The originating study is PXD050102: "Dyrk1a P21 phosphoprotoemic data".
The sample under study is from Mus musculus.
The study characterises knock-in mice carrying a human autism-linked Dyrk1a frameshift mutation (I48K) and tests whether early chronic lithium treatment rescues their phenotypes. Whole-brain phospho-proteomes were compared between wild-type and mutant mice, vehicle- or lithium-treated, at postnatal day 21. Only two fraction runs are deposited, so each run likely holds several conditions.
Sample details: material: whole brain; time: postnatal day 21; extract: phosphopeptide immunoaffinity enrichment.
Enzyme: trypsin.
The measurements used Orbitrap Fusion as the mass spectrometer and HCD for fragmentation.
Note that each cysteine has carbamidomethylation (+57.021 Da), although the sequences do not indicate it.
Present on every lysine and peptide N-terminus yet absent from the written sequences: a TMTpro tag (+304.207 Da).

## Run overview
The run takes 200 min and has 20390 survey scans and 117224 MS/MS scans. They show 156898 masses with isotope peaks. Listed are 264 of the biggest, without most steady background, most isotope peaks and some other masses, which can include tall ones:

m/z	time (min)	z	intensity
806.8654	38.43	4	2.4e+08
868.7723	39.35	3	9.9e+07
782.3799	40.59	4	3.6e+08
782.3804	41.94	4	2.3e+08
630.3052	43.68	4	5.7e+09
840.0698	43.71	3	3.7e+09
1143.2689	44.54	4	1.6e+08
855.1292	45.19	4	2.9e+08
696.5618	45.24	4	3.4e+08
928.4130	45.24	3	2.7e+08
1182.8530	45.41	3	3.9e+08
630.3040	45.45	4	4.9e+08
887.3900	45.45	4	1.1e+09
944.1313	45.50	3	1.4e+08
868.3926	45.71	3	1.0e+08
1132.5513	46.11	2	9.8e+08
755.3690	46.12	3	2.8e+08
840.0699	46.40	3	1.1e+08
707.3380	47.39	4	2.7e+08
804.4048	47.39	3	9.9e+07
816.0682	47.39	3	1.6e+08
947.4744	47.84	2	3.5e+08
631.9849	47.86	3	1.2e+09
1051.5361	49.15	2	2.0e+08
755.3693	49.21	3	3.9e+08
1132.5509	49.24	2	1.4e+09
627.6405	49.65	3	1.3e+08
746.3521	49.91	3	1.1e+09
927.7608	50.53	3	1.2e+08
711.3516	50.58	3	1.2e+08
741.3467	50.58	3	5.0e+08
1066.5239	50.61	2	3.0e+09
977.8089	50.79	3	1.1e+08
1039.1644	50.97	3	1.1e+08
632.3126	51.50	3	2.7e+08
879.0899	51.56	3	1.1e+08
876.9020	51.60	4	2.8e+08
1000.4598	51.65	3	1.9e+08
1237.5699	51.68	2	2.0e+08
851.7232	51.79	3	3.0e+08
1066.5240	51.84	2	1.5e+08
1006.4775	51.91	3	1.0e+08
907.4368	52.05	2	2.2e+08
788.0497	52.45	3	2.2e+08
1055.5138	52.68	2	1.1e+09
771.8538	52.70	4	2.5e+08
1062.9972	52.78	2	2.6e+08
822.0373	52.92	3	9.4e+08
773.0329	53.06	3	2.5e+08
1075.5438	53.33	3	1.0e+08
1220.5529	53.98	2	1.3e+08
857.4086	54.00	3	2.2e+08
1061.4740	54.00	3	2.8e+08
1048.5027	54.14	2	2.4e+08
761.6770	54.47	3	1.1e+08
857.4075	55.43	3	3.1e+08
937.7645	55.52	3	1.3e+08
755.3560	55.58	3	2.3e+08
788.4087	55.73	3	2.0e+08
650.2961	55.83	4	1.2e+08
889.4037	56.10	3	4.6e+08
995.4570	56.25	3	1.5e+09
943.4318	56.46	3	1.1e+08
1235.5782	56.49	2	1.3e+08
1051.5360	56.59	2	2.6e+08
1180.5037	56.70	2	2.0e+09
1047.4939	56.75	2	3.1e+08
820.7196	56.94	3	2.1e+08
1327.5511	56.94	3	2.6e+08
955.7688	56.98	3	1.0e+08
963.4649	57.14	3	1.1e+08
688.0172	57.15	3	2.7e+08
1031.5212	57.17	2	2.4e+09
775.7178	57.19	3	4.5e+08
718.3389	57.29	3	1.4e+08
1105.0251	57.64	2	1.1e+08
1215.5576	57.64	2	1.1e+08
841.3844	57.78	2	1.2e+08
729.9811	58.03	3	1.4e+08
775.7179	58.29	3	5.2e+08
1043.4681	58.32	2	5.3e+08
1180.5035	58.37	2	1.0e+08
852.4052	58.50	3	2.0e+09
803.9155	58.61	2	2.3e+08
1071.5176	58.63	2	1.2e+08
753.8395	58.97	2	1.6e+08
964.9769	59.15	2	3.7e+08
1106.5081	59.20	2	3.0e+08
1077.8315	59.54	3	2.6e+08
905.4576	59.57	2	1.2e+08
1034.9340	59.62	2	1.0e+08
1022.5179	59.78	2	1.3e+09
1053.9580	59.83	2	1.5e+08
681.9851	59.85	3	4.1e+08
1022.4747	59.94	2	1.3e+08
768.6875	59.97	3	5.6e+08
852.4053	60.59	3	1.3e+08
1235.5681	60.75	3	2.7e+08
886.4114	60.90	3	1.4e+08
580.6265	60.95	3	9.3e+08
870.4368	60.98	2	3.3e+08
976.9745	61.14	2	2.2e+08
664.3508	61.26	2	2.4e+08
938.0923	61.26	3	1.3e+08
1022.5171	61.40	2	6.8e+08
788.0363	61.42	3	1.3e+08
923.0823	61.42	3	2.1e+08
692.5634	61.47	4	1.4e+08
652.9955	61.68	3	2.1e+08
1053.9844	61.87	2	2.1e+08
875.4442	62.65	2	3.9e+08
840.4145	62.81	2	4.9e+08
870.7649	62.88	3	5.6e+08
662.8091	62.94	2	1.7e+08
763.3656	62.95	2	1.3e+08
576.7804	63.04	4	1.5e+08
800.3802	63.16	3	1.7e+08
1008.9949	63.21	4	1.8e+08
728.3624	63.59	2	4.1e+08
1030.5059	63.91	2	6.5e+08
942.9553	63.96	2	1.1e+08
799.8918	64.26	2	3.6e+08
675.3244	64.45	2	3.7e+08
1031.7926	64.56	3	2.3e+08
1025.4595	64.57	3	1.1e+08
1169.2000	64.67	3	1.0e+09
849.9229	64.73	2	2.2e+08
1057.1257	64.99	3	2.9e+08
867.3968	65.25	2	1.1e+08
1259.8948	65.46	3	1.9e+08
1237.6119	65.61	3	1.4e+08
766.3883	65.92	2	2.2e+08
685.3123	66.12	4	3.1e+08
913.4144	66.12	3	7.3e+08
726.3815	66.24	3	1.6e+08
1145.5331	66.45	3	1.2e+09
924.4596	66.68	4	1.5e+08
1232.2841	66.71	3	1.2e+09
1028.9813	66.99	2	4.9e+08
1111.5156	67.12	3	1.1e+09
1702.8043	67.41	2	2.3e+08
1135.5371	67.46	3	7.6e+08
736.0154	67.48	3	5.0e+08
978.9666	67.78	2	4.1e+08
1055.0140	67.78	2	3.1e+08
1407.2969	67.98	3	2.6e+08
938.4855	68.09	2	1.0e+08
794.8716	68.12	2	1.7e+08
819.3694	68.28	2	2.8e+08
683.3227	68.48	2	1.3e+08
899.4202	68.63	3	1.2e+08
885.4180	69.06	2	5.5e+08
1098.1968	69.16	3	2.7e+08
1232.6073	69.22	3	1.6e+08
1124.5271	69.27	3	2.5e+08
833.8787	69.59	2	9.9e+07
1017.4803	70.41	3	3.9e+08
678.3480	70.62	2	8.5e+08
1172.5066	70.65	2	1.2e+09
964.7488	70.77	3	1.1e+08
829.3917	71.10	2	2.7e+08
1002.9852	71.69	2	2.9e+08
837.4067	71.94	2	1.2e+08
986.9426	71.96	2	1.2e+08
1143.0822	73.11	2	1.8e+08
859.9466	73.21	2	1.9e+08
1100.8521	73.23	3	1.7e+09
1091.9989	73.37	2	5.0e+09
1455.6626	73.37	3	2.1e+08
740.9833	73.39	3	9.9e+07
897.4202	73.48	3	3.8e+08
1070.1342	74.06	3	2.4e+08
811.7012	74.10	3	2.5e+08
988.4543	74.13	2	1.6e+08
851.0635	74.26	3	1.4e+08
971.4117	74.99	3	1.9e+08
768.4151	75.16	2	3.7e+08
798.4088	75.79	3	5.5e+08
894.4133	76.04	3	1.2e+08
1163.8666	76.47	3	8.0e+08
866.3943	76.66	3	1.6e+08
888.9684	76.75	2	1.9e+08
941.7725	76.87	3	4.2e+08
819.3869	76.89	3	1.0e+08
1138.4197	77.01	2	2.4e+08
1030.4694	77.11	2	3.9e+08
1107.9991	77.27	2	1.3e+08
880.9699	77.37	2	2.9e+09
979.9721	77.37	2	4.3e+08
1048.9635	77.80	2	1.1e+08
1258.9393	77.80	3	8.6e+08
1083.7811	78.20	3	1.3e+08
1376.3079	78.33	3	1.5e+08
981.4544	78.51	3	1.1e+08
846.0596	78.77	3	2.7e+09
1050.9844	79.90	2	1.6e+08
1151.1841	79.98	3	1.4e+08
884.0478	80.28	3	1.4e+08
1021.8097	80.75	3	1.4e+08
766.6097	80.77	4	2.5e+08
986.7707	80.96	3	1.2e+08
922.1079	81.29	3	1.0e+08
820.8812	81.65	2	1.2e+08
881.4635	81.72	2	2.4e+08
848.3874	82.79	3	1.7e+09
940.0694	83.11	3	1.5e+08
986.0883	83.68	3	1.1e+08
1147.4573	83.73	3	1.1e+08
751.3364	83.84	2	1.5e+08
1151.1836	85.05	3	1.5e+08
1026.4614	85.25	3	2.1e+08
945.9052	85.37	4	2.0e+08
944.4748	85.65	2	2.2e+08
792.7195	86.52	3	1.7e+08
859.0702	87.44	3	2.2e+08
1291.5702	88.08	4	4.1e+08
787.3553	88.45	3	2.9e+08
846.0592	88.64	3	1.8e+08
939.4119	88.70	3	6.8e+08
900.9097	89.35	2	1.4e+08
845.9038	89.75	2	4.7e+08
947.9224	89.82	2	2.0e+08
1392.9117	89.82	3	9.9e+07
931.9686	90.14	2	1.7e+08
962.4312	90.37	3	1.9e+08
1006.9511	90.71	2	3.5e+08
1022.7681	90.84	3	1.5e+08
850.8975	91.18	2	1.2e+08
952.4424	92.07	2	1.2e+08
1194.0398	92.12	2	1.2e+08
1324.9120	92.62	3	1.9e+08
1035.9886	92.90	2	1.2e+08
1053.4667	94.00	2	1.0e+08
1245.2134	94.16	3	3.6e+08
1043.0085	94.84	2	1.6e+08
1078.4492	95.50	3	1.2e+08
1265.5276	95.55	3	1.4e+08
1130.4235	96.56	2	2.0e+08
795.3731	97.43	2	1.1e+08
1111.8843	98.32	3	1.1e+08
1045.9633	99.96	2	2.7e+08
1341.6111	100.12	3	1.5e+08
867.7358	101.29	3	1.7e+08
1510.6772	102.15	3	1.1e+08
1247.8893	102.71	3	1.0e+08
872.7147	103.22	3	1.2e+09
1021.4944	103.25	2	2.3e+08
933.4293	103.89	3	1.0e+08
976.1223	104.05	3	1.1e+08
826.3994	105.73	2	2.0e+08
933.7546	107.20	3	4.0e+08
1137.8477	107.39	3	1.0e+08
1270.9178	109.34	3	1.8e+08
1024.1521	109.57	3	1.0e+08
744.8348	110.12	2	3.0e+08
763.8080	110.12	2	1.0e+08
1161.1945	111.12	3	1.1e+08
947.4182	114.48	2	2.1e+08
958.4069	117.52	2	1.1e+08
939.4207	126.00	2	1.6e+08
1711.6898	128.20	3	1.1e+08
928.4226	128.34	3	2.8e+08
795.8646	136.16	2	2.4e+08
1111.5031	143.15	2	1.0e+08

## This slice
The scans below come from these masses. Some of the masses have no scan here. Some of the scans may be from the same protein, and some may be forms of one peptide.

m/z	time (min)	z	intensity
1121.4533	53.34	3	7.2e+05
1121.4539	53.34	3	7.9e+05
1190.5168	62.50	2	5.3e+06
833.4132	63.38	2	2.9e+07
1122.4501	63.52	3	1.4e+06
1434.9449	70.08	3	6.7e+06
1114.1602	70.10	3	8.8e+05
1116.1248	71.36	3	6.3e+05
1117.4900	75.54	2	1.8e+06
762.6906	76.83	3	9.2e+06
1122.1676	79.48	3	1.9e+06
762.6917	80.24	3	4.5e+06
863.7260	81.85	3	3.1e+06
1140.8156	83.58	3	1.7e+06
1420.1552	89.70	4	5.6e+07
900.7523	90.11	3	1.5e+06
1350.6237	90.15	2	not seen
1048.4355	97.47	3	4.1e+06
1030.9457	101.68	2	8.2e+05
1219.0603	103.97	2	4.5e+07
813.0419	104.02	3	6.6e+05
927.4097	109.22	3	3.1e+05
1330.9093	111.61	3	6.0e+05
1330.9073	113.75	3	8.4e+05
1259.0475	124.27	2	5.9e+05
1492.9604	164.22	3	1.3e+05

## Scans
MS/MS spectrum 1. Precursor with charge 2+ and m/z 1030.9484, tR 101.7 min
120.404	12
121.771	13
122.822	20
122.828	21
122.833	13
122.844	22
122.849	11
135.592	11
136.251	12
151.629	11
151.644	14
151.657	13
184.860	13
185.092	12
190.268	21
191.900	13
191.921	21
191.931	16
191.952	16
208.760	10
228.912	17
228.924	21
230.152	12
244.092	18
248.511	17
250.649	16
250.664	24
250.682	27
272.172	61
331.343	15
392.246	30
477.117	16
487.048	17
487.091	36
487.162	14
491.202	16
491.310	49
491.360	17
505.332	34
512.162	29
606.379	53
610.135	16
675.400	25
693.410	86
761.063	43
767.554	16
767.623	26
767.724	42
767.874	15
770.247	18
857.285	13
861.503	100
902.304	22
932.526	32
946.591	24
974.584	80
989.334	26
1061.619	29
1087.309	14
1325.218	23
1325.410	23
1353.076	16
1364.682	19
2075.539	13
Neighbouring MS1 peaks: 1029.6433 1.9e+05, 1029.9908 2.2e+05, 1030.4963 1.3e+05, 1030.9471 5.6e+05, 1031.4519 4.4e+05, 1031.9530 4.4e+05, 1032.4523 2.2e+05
Potential peptides:
* SLTSPAISPDDS[Phospho]DEEN (good)
From: DNA-directed RNA polymerase II subunit RPB1 (Polr2a, P08775)
Peak assignments: b6 861.503; b4 693.410; b7 974.584; b3 606.379; b2 505.332; b1 392.246; b8 1061.619; y9-H3PO4 989.334; b4-H2O 675.400; a7 946.591; y8-H3PO4 902.304; y2-H2O 244.092; y9 1087.309

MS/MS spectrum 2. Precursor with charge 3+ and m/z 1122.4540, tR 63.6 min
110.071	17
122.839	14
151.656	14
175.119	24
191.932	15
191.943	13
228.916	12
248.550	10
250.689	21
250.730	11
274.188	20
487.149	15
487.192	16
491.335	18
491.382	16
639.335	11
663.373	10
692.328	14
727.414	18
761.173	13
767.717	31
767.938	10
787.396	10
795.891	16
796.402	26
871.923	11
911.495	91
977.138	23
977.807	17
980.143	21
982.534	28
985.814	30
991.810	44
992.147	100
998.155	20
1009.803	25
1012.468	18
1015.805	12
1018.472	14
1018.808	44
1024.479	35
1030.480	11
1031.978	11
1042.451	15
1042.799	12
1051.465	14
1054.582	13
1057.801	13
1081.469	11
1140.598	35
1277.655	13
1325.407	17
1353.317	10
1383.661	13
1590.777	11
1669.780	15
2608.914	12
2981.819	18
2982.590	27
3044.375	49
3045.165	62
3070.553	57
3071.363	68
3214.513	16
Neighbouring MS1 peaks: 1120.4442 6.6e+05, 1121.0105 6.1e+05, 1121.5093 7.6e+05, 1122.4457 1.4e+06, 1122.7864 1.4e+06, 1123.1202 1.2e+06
Potential peptides:
* SRDES[Phospho]AS[Phospho]ETS[Phospho]T[Phospho]PSEHSAAPSPQVEVR (speculative)
* SRDES[Phospho]ASET[Phospho]S[Phospho]T[Phospho]PSEHSAAPSPQVEVR (speculative)
* SRDES[Phospho]AS[Phospho]ET[Phospho]ST[Phospho]PSEHSAAPSPQVEVR (speculative)
* SRDES[Phospho]AS[Phospho]ET[Phospho]S[Phospho]TPSEHSAAPSPQVEVR (speculative)
Too few site-determining ions to place the modification firmly.
From: Unconventional myosin-XVIIIa (Myo18a, Q9JMH9), if the peptide is right
Peak assignments (best match): y8 911.495; y11 1140.598; y9 982.534; y1 175.119; y2 274.188; y6 727.414; imm. H 110.071; y15++ 795.891; y12 1277.655; y15 1590.777; y12++ 639.335; b3 663.373

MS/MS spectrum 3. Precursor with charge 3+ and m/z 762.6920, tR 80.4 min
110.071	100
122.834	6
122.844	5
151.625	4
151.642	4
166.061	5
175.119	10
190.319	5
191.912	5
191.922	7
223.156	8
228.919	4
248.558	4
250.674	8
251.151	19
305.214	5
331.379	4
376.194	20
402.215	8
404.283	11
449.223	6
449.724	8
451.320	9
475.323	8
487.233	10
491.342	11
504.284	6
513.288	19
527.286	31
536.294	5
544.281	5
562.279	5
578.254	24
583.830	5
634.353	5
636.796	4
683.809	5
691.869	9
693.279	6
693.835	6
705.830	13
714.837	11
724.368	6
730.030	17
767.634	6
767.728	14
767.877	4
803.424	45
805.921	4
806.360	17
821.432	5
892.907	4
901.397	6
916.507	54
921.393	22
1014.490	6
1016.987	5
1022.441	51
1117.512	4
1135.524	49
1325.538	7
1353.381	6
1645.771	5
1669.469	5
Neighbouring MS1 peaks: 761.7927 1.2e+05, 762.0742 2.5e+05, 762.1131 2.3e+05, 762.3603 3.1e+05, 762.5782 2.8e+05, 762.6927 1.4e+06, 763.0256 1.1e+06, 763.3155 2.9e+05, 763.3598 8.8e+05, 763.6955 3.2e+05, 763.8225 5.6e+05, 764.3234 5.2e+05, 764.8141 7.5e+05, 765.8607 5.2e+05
Potential peptides:
* VAS[Phospho]GSDLHLTDIDSDSNR (tentative)
* VASGS[Phospho]DLHLTDIDSDSNR (tentative)
Too few site-determining ions to place the modification firmly.
From: Unconventional myosin-XVIIIa (Myo18a, Q9JMH9)
Peak assignments (best match): imm. H 110.071; b7-H3PO4 916.507; y9 1022.441; y10 1135.524; b6-H3PO4 803.424; b8-H3PO4++ 527.286; y5 578.254; y8 921.393; y3 376.194; internal LH 251.151; parent-H3PO4+++ 730.030; y7 806.360; b1 404.283; y1 175.119; b11-H3PO4++ 691.869; b2 475.323; internal LH-CO 223.156; b6 901.397; b7 1014.490; y6 693.279; b10-H3PO4++ 634.353; b9-H3PO4++ 583.830; intact tag 305.214; y17-H3PO4++ 892.907; y11++ 636.796; y10-H2O 1117.512; b13-H3PO4++ 805.921

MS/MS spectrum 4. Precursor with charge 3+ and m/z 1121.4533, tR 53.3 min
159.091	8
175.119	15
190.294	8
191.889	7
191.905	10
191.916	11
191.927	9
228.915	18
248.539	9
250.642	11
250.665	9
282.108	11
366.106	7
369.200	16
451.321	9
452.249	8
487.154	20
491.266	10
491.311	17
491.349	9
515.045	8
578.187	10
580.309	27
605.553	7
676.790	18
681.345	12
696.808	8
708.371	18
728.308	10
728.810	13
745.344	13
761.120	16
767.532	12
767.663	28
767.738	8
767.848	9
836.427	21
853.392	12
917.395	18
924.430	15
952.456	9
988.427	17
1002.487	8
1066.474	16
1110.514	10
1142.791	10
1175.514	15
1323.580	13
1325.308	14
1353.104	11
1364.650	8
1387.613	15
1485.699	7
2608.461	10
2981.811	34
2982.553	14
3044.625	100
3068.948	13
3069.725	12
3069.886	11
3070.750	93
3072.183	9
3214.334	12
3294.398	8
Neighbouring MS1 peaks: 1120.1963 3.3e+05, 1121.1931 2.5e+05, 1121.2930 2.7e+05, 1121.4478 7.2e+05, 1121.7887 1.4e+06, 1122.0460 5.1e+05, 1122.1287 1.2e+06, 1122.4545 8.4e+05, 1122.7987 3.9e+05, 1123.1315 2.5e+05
Potential peptides:
* M[Oxidation]GAQQDDGNDVCPTS[Phospho]PDWAGDM[Oxidation]TQGHR (good)
From: Rho guanine nucleotide exchange factor 17 (Arhgef17, Q80U35)
Peak assignments: b3 580.309; b5 836.427; y8 917.395; b4 708.371; y9 988.427; b7 1066.474; y3 369.200; y1 175.119; y9-CH4SO 924.430; y6 745.344; y8-CH4SO 853.392; y6-CH4SO 681.345; b2-H2O 491.266; y10-CH4SO 1110.514; internal PTS[Phospho]PD 578.187; y6-NH3 728.308; b1 452.249; imm. W 159.091; b7-CH4SO 1002.487; internal PTS[Phospho] 366.106

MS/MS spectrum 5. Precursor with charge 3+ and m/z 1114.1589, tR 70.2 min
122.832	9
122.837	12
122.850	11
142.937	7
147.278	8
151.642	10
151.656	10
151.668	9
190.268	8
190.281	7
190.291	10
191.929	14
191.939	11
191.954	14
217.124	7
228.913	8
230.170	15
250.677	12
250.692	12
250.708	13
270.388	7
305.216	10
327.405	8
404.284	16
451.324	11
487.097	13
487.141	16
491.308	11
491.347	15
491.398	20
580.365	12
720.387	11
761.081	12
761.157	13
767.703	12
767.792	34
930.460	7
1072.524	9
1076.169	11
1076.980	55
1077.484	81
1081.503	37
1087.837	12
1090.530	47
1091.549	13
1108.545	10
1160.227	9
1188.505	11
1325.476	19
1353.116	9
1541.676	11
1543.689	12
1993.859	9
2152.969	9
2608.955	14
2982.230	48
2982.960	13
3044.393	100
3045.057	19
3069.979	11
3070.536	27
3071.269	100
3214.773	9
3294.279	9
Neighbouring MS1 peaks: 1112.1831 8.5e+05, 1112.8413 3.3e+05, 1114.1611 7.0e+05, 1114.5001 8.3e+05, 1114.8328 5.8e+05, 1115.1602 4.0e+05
Potential peptides:
* VGGSDAEDDDEYNRPLDPNS[Phospho]DDEK (tentative)
From: NK6 homeobox 2 (Nkx6-2, D3Z4R4), if the peptide is right
Peak assignments: b17++ iso1 1077.484; b17++ 1076.980; y7-H3PO4 1090.530; parent-H3PO4+++ 1081.503; b1 404.284; y2 580.365; y7 1188.505; b5 720.387; y1 451.324; intact tag 305.216; b17 2152.969

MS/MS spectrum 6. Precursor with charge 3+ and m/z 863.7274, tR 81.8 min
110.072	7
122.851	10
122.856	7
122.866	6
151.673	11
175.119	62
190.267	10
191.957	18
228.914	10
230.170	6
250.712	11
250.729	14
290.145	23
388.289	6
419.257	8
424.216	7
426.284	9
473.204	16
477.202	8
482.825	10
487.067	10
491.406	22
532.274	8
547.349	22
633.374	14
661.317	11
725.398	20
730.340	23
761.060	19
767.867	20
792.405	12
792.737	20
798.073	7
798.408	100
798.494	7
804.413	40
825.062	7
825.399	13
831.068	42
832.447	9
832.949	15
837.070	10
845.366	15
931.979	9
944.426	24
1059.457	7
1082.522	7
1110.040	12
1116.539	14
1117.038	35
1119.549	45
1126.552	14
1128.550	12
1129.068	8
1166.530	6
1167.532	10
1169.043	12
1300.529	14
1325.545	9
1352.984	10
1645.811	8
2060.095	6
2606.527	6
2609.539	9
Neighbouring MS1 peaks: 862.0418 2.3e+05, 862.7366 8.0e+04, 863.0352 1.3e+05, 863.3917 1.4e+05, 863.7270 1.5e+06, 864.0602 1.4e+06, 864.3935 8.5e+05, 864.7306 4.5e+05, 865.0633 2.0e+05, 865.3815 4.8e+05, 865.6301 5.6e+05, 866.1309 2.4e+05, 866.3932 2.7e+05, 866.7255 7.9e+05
Potential peptides:
* NKLEGDS[Phospho]DVDS[Phospho]ELEDR (firm)
From: Unconventional myosin-XVIIIa (Myo18a, Q9JMH9)
Peak assignments: y1 175.119; parent-H3PO4+++ 831.068; y8-H3PO4 944.426; y2 290.145; y6-H3PO4 730.340; b4++ 547.349; b8-H3PO4++ 725.398; y7-H3PO4 845.366; b10-H3PO4++ iso1 832.949; b6++ 633.374; y5 661.317; b3++ 482.825; b2++ 426.284; b10-H3PO4++ 832.447; b1 419.257; y4 532.274; y9-H3PO4 1059.457

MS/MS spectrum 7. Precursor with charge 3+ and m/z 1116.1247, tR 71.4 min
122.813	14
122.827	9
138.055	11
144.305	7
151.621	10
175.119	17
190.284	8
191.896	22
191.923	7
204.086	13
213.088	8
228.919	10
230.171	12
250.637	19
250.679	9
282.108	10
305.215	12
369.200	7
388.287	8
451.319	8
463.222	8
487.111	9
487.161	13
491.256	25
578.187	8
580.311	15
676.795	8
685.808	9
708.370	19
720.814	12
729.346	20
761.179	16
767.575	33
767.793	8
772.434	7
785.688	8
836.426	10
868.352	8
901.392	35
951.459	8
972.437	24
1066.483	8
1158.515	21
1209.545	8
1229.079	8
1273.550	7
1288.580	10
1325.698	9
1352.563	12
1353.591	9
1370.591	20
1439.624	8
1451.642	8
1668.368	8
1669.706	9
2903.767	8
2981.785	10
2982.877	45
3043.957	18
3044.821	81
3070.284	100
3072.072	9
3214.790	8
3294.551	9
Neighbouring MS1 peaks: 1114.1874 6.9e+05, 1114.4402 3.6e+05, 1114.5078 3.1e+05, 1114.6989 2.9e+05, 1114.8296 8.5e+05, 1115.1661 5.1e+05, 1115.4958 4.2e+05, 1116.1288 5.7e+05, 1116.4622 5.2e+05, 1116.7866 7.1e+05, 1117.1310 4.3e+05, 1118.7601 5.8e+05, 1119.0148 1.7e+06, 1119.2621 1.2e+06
Compared with scan 4, the neutral mass is about 15.99 Da lighter. Shared peaks include that scan's b3, b4, b5, b7, y1 and y3. Shifted by that mass: scan 4's y6 to 729.346, y8 to 901.392, y9 to 972.437.
Potential peptides:
* M[Oxidation]GAQQDDGNDVCPTS[Phospho]PDWAGDMTQGHR (firm)
From: Rho guanine nucleotide exchange factor 17 (Arhgef17, Q80U35)
Peak assignments: y8 901.392; b2-H2O 491.256; y9 972.437; y10 1158.515; y12 1370.591; y6 729.346; b4 708.370; y1 175.119; b3 580.311; b10 1352.563; intact tag 305.215; b5 836.426; b10-CH4SO 1288.580; y12++ 685.808; b7 1066.483; b6 951.459; y15++ 868.352; b11 1451.642; y13-H3PO4 1439.624; y12-H2O++ 676.795; internal PTS[Phospho]PD 578.187; y11 1273.550; b5-CH4SO 772.434; y3 369.200

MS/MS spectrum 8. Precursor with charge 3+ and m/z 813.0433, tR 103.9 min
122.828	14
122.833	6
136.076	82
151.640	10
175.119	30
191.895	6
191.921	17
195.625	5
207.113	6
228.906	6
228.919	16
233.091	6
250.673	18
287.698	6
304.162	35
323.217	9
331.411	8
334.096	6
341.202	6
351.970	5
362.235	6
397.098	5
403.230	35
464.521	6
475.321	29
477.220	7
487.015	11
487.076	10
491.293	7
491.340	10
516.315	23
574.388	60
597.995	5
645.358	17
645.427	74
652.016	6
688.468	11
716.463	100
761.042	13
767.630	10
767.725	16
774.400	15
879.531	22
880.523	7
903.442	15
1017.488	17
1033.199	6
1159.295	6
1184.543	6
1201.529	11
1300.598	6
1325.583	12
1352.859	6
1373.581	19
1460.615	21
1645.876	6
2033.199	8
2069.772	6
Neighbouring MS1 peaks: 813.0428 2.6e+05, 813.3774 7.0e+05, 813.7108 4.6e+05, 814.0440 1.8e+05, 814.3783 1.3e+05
Potential peptides:
* GLVAAYSGDS[Phospho]DNEEELVER (good)
From: RNA-binding protein 5 (Rbm5, Q91YE7)
Peak assignments: b5 716.463; imm. Y 136.076; b4 645.427; b3 574.388; y3 403.230; y2 304.162; y1 175.119; b2 475.321; y4 516.315; b6 879.531; y13-H3PO4 1460.615; y12-H3PO4 1373.581; y8 1017.488; y5 645.358; y6 774.400; y7 903.442; a5 688.468; y10-H3PO4 1201.529; b1 362.235

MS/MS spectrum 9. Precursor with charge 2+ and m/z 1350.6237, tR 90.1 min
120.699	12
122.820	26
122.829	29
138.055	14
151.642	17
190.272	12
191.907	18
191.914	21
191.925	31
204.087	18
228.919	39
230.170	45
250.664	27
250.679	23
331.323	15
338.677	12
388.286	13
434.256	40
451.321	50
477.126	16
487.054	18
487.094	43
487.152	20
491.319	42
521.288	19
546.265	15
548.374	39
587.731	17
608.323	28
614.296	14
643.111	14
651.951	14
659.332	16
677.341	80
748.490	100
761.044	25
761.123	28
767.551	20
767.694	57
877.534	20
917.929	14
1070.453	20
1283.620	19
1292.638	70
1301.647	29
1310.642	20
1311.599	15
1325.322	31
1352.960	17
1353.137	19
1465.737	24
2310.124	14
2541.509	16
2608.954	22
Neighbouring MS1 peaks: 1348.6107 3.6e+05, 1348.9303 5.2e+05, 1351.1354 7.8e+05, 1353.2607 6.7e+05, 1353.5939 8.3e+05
Potential peptides:
* ESSS[Phospho]PESFGTEEGDEPSLK (good)
From: E3 ubiquitin-protein ligase MGRN1 (Mgrn1, Q9D074)
Peak assignments: y4 748.490; b4-H3PO4 677.341; y1 451.321; b1 434.256; parent-H3PO4++ 1301.647; b3 608.323; y11 1465.737; y5 877.534; b2 521.288

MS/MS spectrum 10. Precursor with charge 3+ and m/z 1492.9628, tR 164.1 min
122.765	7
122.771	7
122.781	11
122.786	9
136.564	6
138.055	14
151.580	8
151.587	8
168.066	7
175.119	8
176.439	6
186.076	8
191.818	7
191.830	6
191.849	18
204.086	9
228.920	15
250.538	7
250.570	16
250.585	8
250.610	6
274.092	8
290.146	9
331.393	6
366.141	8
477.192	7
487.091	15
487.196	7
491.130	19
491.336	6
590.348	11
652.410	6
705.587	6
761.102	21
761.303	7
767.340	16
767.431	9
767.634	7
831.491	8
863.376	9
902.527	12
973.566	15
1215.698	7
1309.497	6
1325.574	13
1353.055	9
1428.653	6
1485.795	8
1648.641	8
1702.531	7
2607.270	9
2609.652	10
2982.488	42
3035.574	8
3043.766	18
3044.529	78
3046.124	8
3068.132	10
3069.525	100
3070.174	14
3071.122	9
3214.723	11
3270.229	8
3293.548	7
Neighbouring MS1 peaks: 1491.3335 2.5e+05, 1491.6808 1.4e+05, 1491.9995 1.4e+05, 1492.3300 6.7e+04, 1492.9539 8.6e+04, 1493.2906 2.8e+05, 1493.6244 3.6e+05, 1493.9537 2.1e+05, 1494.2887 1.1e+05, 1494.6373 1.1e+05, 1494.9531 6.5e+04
Potential peptides:
* IGDLQAAIEDEM[Oxidation]ES[Phospho]DENEDLINSEGDS[Phospho]DVDSELEDR (tentative)
* IGDLQAAIEDEM[Oxidation]ES[Phospho]DENEDLINS[Phospho]EGDSDVDSELEDR (speculative)
* IGDLQAAIEDEM[Oxidation]ESDENEDLINS[Phospho]EGDS[Phospho]DVDSELEDR (speculative)
Too few site-determining ions to place the modification firmly.
From: a variant or close relative of Unconventional myosin-XVIIIa (Myo18a, Q9JMH9)
Peak assignments (best match): b7 973.566; b6 902.527; b3 590.348; y7 863.376; y2 290.146; b5 831.491; y1 175.119; b9 1215.698

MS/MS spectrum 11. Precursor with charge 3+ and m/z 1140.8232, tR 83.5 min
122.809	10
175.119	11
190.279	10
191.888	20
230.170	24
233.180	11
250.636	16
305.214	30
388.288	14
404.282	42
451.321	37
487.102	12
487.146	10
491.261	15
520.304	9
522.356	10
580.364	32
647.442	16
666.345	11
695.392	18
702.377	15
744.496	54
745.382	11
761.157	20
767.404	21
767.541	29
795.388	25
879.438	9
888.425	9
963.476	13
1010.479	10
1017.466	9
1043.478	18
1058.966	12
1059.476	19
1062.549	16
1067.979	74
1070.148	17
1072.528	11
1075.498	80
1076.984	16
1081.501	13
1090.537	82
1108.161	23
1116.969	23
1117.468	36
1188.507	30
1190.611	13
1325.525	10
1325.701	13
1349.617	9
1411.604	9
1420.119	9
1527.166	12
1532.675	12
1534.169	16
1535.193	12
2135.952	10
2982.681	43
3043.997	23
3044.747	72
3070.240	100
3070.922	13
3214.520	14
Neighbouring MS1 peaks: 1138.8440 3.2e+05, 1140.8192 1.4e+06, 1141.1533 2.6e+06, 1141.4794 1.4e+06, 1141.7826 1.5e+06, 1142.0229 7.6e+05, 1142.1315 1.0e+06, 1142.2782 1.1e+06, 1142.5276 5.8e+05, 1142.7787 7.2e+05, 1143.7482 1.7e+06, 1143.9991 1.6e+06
Potential peptides:
* VGGS[Phospho]DAEDDDEYNRPLDPNS[Phospho]DDEK (good)
From: NK6 homeobox 2 (Nkx6-2, D3Z4R4)
Peak assignments: y7-H3PO4 1090.537; b17-H3PO4++ 1067.979; b1 404.282; y1 451.321; b17++ iso1 1117.468; y2 580.364; intact tag 305.214; y7 1188.507; parent-H3PO4+++ 1108.161; b17++ 1116.969; y3 695.392; b5-H3PO4 702.377; y5-H3PO4 879.438

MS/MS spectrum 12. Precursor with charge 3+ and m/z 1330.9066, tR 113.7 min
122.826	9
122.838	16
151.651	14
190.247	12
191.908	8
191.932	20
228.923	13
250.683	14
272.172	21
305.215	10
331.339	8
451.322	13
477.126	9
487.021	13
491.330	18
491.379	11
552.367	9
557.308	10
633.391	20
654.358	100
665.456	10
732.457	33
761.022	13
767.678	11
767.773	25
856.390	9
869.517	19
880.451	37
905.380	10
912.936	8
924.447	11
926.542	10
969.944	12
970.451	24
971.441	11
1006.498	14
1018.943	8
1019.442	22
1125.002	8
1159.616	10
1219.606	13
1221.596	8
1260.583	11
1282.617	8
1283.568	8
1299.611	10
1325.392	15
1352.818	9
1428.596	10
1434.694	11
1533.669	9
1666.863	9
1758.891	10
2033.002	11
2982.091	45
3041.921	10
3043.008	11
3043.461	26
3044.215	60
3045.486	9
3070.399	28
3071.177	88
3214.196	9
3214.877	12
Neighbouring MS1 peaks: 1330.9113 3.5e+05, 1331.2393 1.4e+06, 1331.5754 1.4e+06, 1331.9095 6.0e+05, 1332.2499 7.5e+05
Potential peptides:
* SQLVHGCS[Phospho]QDS[Phospho]DELNPGGLGSAGGVGS[Phospho]PEPPTSPR (good)
From: Rho guanine nucleotide exchange factor 17 (Arhgef17, Q80U35)
Peak assignments: y6 654.358; y8 880.451; b4 732.457; y2 272.172; b3 633.391; b5 869.517; y10-H3PO4 1006.498; y13-H3PO4 1219.606; y16-H3PO4 1434.694; b13-H3PO4++ 905.380; intact tag 305.215; b6 926.542; y5 557.308; y20-H3PO4 1758.891; b15-H3PO4++ 1018.943

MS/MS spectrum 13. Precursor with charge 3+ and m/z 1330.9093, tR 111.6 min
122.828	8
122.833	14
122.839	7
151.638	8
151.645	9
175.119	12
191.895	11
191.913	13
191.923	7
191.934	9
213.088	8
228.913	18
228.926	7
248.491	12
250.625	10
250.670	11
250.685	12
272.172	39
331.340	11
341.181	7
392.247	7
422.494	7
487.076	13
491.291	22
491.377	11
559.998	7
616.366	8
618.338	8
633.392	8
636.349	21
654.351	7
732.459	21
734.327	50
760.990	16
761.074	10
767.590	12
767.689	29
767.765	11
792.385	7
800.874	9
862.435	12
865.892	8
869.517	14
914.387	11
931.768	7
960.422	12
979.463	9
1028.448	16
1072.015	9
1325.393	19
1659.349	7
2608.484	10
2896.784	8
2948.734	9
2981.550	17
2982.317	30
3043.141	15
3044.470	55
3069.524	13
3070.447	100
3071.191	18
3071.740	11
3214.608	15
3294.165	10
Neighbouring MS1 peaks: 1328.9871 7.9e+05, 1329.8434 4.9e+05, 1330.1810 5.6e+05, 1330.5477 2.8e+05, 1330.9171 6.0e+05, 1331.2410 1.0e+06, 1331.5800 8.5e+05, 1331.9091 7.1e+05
Potential peptides:
* SQLVHGCS[Phospho]QDSDELNPGGLGSAGGVGS[Phospho]PEPPTS[Phospho]PR (tentative)
* SQLVHGCSQDS[Phospho]DELNPGGLGSAGGVGS[Phospho]PEPPTS[Phospho]PR (speculative)
Too few site-determining ions to place the modification firmly.
From: Rho guanine nucleotide exchange factor 17 (Arhgef17, Q80U35), if the peptide is right
Peak assignments (best match): y6 734.327; y2 272.172; y6-H3PO4 636.349; b4 732.459; b5 869.517; y8 960.422; y1 175.119; y8-H3PO4 862.435; b13++ 914.387; b12-H3PO4++ 800.874; b3 633.392; b3-NH3 616.366; b1 392.247

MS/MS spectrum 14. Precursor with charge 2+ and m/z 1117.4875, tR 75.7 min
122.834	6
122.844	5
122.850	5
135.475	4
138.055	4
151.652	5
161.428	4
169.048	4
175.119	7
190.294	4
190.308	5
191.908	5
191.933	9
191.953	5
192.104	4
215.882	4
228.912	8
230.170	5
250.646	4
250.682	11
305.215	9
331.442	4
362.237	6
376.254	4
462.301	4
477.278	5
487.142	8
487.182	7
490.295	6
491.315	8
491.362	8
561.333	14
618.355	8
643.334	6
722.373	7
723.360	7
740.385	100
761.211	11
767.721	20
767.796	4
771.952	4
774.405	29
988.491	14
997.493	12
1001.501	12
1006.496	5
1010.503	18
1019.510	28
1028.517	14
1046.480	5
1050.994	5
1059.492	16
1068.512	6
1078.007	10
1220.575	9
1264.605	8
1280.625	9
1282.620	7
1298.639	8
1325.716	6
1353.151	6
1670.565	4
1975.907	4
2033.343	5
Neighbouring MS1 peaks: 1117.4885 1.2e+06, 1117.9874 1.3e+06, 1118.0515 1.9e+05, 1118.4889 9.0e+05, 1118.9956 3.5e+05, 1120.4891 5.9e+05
Potential peptides:
* GGAAGSS[Phospho]PEQTS[Phospho]PPGGAWR (tentative)
* GGAAGS[Phospho]SPEQTS[Phospho]PPGGAWR (speculative)
Too few site-determining ions to place the modification firmly.
From: non-specific serine/threonine protein kinase (Mapkapk2, A0A4P3APB9)
Peak assignments (best match): y7 740.385; b7-H3PO4 774.405; b4 561.333; intact tag 305.215; b5 618.355; y12-H3PO4 1264.605; y1 175.119; y7-NH3 723.360; y6 643.334; b3 490.295; b1 362.237; a3 462.301

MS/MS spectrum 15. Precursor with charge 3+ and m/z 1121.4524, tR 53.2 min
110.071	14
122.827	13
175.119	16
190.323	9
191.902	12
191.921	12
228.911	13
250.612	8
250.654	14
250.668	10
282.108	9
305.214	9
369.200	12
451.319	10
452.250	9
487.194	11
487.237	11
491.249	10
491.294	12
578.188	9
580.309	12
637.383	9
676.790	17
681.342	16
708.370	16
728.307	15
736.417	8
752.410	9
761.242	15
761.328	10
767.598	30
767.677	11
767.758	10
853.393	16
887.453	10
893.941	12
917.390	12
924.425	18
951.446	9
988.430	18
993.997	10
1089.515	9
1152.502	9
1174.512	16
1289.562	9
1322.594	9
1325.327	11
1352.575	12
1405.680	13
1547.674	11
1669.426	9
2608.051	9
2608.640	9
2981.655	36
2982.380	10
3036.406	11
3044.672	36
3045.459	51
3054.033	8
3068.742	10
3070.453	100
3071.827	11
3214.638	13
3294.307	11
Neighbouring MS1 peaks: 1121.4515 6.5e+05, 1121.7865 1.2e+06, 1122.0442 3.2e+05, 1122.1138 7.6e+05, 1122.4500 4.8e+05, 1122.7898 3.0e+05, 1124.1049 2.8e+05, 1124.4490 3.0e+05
Same precursor as scan 4 and at about the same time. Recurring here: scan 4's b1, b3, b4, y1, y3, y8 and y9.
Potential peptides:
* M[Oxidation]GAQQDDGNDVCPTS[Phospho]PDWAGDM[Oxidation]TQGHR (good)
From: Rho guanine nucleotide exchange factor 17 (Arhgef17, Q80U35)
Peak assignments: y9 988.430; y9-CH4SO 924.425; y6-CH4SO 681.342; b4 708.370; y8-CH4SO 853.393; y1 175.119; y10 1174.512; imm. H 110.071; b3 580.309; b10 1352.575; y3 369.200; y8 917.390; b12-CH4SO 1547.674; b6-CH4SO 887.453; b1 452.250; b6 951.446; intact tag 305.214; y12-CH4SO 1322.594

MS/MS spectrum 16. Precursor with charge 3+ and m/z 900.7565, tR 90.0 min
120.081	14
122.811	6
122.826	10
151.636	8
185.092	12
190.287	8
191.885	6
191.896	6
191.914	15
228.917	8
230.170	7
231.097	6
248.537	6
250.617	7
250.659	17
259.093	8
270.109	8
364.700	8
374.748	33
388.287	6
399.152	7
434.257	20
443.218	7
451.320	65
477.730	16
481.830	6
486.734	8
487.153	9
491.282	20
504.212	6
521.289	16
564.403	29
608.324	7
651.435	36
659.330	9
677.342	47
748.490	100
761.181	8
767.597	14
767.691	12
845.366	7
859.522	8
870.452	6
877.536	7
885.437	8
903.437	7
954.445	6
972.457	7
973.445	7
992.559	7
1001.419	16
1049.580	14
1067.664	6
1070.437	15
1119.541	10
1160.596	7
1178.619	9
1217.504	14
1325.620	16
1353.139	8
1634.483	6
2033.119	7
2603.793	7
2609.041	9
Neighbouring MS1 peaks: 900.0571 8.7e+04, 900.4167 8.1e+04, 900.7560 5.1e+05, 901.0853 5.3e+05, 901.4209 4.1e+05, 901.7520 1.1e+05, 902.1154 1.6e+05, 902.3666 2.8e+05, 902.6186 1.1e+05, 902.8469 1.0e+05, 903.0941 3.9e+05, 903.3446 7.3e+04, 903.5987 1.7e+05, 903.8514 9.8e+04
Same neutral mass as scan 9, in a different charge state and at about the same time. Shared peaks include that scan's b1, b2, b3, y1, y4 and y5.
Potential peptides:
* ESSS[Phospho]PESFGTEEGDEPSLK (good)
From: E3 ubiquitin-protein ligase MGRN1 (Mgrn1, Q9D074)
Peak assignments: y4 748.490; y1 451.320; b4-H3PO4 677.342; y3 651.435; y4++ 374.748; y2 564.403; b1 434.257; b6 1001.419; b2 521.289; b7-H2O 1070.437; imm. F 120.081; b8-H2O 1217.504; y7 1049.580; internal PS 185.092; y8 1178.619; y5-H2O 859.522; internal EE 259.093; y5 877.536; b3 608.324; b6-H3PO4 903.437; y6 992.559; internal GDEP 399.152; internal TE 231.097

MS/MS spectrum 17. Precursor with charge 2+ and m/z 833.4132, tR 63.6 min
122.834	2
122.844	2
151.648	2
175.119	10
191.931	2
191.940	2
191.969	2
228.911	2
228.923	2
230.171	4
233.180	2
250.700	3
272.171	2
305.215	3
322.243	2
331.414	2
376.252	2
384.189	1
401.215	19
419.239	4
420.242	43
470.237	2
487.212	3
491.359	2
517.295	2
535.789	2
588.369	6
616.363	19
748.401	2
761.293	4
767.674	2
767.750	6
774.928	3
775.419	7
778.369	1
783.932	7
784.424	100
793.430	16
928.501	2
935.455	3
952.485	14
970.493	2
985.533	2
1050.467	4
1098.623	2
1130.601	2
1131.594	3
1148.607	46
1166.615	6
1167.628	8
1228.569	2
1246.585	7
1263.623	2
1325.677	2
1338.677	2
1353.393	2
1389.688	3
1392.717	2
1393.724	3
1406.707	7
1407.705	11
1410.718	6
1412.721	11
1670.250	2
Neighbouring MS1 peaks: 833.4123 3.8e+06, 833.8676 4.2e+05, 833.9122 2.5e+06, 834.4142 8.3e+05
Potential peptides:
* DPVPQSGLS[Phospho]PER (firm)
From: Probable proton-coupled zinc antiporter SLC30A3 (Slc30a3, P97441)
Peak assignments: parent-H3PO4++ 784.424; y11-H3PO4 1148.607; b1 420.242; y3 401.215; b3 616.363; y9-H3PO4 952.485; y1 175.119; b9-H3PO4 1167.628; y11 1246.585; a3 588.369; y9 1050.467; b11-H3PO4 1393.724; intact tag 305.215; y4-H3PO4 470.237; b7 985.533; b8 1098.623; b2 517.295; y11-H2O 1228.569; b6 928.501; y3-NH3 384.189

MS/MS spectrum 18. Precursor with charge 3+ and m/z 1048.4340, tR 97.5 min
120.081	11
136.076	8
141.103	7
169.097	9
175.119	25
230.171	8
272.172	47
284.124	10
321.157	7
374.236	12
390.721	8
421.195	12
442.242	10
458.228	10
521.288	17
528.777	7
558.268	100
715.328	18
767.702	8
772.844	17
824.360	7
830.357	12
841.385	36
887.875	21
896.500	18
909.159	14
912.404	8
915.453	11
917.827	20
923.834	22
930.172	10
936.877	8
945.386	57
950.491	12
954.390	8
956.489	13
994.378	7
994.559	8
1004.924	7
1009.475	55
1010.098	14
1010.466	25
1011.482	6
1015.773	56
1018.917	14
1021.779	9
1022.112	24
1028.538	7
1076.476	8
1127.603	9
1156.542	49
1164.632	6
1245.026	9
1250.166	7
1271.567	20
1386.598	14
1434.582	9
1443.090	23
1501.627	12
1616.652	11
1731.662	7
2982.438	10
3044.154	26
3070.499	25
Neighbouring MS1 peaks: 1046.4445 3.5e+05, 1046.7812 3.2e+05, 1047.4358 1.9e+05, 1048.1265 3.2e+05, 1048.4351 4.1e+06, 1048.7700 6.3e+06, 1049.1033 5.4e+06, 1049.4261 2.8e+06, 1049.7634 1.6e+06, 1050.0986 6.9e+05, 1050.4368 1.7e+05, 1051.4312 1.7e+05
Potential peptides:
* S[Phospho]YSRFEEEDDDDDFPAPADGYYR (good)
* SYS[Phospho]RFEEEDDDDDFPAPADGYYR (speculative)
Too few site-determining ions to place the modification firmly.
From: Synaptic vesicle glycoprotein 2A (Sv2a, Q9JIS5)
Peak assignments (best match): y4 558.268; b13-H3PO4++ 945.386; parent-H3PO4+++ 1015.773; y9 1009.475; y10 1156.542; y7 841.385; y1 175.119; b12-H3PO4++ 887.875; y11 1271.567; b9-H3PO4++ 715.328; b10-H3PO4++ 772.844; y12 1386.598; b14-H3PO4++ 1018.917; y13 1501.627; b11-H3PO4++ 830.357; y7++ 421.195; imm. F 120.081; y14 1616.652; internal PAD 284.124; internal PA 169.097; imm. Y 136.076; b4-H3PO4++ 390.721; y7-NH3 824.360; b13++ 994.378; b6-H3PO4++ 528.777; y2-NH3 321.157; internal PA-CO 141.103

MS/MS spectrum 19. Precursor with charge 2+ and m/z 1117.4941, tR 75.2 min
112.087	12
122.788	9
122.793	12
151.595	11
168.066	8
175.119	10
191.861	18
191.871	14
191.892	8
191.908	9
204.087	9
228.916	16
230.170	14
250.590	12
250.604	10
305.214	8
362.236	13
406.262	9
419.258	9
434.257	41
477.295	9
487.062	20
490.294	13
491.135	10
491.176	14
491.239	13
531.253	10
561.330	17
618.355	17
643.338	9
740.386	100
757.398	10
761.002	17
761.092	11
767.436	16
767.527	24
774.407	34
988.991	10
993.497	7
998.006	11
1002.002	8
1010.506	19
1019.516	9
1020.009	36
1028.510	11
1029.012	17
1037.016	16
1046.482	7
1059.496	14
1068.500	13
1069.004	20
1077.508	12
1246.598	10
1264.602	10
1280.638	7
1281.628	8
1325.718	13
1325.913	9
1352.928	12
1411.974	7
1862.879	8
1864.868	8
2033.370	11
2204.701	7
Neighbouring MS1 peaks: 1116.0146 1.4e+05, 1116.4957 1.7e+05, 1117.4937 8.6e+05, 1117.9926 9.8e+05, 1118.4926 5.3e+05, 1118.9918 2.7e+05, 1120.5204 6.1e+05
Potential peptides:
* GGAAGSS[Phospho]PEQTS[Phospho]PPGGAWR (fair)
* GGAAGS[Phospho]SPEQTS[Phospho]PPGGAWR (speculative)
Too few site-determining ions to place the modification firmly.
From: non-specific serine/threonine protein kinase (Mapkapk2, A0A4P3APB9)
Peak assignments (best match): y7 740.386; b7-H3PO4 774.407; parent-H3PO4++ iso1 1069.004; b4 561.330; b5 618.355; parent-H3PO4++ 1068.500; b3 490.294; b1 362.236; imm. R-NH3 112.087; y1 175.119; y12-H3PO4 1264.602; b2 419.258; y6 643.338; intact tag 305.214

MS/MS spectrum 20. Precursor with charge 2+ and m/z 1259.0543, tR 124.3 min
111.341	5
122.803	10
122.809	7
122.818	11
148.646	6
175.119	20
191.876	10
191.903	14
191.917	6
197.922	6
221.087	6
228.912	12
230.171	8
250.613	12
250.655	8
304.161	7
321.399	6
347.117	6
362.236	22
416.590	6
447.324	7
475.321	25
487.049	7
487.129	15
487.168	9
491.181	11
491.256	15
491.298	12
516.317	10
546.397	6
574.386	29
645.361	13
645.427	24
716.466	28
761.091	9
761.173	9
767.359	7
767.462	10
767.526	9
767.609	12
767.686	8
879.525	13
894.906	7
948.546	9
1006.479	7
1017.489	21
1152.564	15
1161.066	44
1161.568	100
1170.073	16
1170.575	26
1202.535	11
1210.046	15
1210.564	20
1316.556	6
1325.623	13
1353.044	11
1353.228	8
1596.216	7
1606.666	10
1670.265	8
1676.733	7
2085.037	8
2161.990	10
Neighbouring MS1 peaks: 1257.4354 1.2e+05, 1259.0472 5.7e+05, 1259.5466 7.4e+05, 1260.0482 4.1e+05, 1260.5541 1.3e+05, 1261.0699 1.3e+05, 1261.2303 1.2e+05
Relative to scan 8, the neutral mass is about 79.99 Da heavier. Shared peaks include scan 8's b4, b5, b6, y1, y2, y4, y5 and y8.
Potential peptides:
* GLVAAYS[Phospho]GDS[Phospho]DNEEELVER (good)
From: RNA-binding protein 5 (Rbm5, Q91YE7)
Peak assignments: b3 574.386; b5 716.466; b2 475.321; b4 645.427; b1 362.236; y8 1017.489; y1 175.119; parent-H3PO4++ 1210.046; b6 879.525; y5 645.361; y4 516.317; b7-H3PO4 948.546; a2 447.324; y2 304.161; y11-H3PO4 1316.556; a3 546.397

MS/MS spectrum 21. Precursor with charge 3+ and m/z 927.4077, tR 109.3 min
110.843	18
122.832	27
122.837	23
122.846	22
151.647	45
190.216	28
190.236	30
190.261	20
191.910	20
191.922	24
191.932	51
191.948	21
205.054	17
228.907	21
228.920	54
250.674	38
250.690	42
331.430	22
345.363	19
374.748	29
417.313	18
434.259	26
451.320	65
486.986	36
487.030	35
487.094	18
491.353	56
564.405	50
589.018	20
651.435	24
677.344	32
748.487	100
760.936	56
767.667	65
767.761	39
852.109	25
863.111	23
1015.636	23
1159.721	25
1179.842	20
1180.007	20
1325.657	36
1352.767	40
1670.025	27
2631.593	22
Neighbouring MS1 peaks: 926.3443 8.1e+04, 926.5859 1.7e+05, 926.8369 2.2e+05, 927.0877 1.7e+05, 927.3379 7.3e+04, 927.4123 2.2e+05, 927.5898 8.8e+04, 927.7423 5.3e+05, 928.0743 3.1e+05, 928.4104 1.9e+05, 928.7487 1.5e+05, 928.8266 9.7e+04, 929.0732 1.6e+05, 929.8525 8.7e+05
Against scan 16, the neutral mass is about 79.95 Da heavier. Shared peaks include that scan's b1, y1, y2, y3, y4 and y4++.
Potential peptides:
* ESSS[Phospho]PES[Phospho]FGTEEGDEPSLK (tentative)
* ESS[Phospho]SPES[Phospho]FGTEEGDEPSLK (speculative)
* ESSS[Phospho]PESFGT[Phospho]EEGDEPSLK (speculative)
Too few site-determining ions to place the modification firmly.
From: E3 ubiquitin-protein ligase MGRN1 (Mgrn1, Q9D074), if the peptide is right
Peak assignments (best match): y4 748.487; y1 451.320; y2 564.405; b4-H3PO4 677.344; y4++ 374.748; b1 434.259; y3 651.435

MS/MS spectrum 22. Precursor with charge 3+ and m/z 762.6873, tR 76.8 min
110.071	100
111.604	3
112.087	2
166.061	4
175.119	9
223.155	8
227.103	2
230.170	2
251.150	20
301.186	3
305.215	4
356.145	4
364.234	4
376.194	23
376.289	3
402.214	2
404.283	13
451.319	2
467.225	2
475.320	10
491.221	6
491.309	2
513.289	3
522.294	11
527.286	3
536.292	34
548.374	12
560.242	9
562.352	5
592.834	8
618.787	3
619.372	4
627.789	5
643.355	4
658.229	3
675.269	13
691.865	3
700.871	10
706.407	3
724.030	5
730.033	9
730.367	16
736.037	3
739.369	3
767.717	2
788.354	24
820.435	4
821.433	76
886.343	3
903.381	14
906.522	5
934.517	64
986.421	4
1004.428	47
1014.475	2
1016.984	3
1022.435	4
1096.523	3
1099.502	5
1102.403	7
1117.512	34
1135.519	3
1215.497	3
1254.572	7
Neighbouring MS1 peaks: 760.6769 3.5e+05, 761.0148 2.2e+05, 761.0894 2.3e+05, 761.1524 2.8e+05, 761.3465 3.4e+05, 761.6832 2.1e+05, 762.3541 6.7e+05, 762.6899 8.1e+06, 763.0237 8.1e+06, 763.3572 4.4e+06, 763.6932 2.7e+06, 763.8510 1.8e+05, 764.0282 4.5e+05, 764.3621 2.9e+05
Potential peptides:
* VASGSDLHLTDIDS[Phospho]DSNR (firm)
From: Unconventional myosin-XVIIIa (Myo18a, Q9JMH9)
Peak assignments: imm. H 110.071; b6 821.433; b7 934.517; y9-H3PO4 1004.428; b8++ 536.292; y10-H3PO4 1117.512; y7-H3PO4 788.354; y3 376.194; internal LH 251.150; parent-H3PO4+++ iso1 730.367; y8-H3PO4 903.381; b1 404.283; y6-H3PO4 675.269; b11++ 700.871; b2 475.320; parent-H3PO4+++ 730.033; y1 175.119; y5-H3PO4 560.242; internal LH-CO 223.155; b9++ 592.834; y11-H3PO4 1254.572; y9 1102.403; y4 491.221; b3 562.352; a7 906.522; y11-H3PO4++ 627.789; b10++ 643.355; b4 619.372; intact tag 305.215; internal LHL 364.234; y10 1215.497; a1 376.289; b8-H2O++ 527.286; b5 706.407; b11-H2O++ 691.865; imm. R-NH3 112.087; internal HLTD 467.225

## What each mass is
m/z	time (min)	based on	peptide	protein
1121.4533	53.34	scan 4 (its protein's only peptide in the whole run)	M[Oxidation]GAQQDDGNDVCPTS[Phospho]PDWAGDM[Oxidation]TQGHR	Arhgef17 (rests on one peptide)
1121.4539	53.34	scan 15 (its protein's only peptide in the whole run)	M[Oxidation]GAQQDDGNDVCPTS[Phospho]PDWAGDM[Oxidation]TQGHR	Arhgef17 (rests on one peptide)
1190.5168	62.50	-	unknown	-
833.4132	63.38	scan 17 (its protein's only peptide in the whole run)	DPVPQSGLS[Phospho]PER	Slc30a3 (rests on one peptide)
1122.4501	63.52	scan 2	SRDES[Phospho]AS[Phospho]ETS[Phospho]T[Phospho]PSEHSAAPSPQVEVR (only a guess)	Myo18a, if the peptide is right
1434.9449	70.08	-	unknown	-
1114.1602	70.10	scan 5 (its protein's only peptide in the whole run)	VGGSDAEDDDEYNRPLDPNS[Phospho]DDEK (uncertain)	Nkx6-2, if the peptide is right (rests on one peptide)
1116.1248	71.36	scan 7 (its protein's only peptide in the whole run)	M[Oxidation]GAQQDDGNDVCPTS[Phospho]PDWAGDMTQGHR	Arhgef17 (rests on one peptide)
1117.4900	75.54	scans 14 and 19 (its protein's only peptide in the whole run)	GGAAGSS[Phospho]PEQTS[Phospho]PPGGAWR (site uncertain)	Mapkapk2 (rests on one peptide)
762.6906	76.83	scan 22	VASGSDLHLTDIDS[Phospho]DSNR	Myo18a
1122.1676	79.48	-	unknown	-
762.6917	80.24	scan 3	VAS[Phospho]GSDLHLTDIDSDSNR (site uncertain)	Myo18a
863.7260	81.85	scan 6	NKLEGDS[Phospho]DVDS[Phospho]ELEDR	Myo18a
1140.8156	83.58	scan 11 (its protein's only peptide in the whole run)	VGGS[Phospho]DAEDDDEYNRPLDPNS[Phospho]DDEK	Nkx6-2 (rests on one peptide)
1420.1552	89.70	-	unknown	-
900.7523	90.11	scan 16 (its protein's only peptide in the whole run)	ESSS[Phospho]PESFGTEEGDEPSLK	Mgrn1 (rests on one peptide)
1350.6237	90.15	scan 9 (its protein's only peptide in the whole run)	ESSS[Phospho]PESFGTEEGDEPSLK	Mgrn1 (rests on one peptide)
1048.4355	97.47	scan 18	S[Phospho]YSRFEEEDDDDDFPAPADGYYR (site uncertain)	Sv2a
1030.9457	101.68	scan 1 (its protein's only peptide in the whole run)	SLTSPAISPDDS[Phospho]DEEN	Polr2a (rests on one peptide)
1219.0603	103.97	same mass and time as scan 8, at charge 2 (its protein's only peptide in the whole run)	GLVAAYSGDS[Phospho]DNEEELVER	Rbm5 (rests on one peptide)
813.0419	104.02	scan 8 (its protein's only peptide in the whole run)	GLVAAYSGDS[Phospho]DNEEELVER	Rbm5 (rests on one peptide)
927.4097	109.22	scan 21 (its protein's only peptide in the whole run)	ESSS[Phospho]PES[Phospho]FGTEEGDEPSLK (uncertain)	Mgrn1, if the peptide is right (rests on one peptide)
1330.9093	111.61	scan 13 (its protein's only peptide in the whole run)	SQLVHGCS[Phospho]QDSDELNPGGLGSAGGVGS[Phospho]PEPPTS[Phospho]PR (only a guess)	Arhgef17, if the peptide is right (rests on one peptide)
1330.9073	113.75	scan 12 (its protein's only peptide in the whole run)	SQLVHGCS[Phospho]QDS[Phospho]DELNPGGLGSAGGVGS[Phospho]PEPPTSPR	Arhgef17 (rests on one peptide)
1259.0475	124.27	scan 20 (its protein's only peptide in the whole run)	GLVAAYS[Phospho]GDS[Phospho]DNEEELVER	Rbm5 (rests on one peptide)
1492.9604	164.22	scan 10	IGDLQAAIEDEM[Oxidation]ES[Phospho]DENEDLINSEGDS[Phospho]DVDSELEDR (site uncertain)	a variant or close relative of Myo18a

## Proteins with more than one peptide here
- Scans 3, 6, 10 and 22: 3 peptides of Unconventional myosin-XVIIIa (Myo18a, Q9JMH9) or of its close relatives. Scan 2 may belong here too.
- Scans 4, 7, 12 and 15: 2 peptides of Rho guanine nucleotide exchange factor 17 (Arhgef17, Q80U35). These scans cover residues 298-332 and 597-623 of its 2057 residues. Scan 13 may belong here too.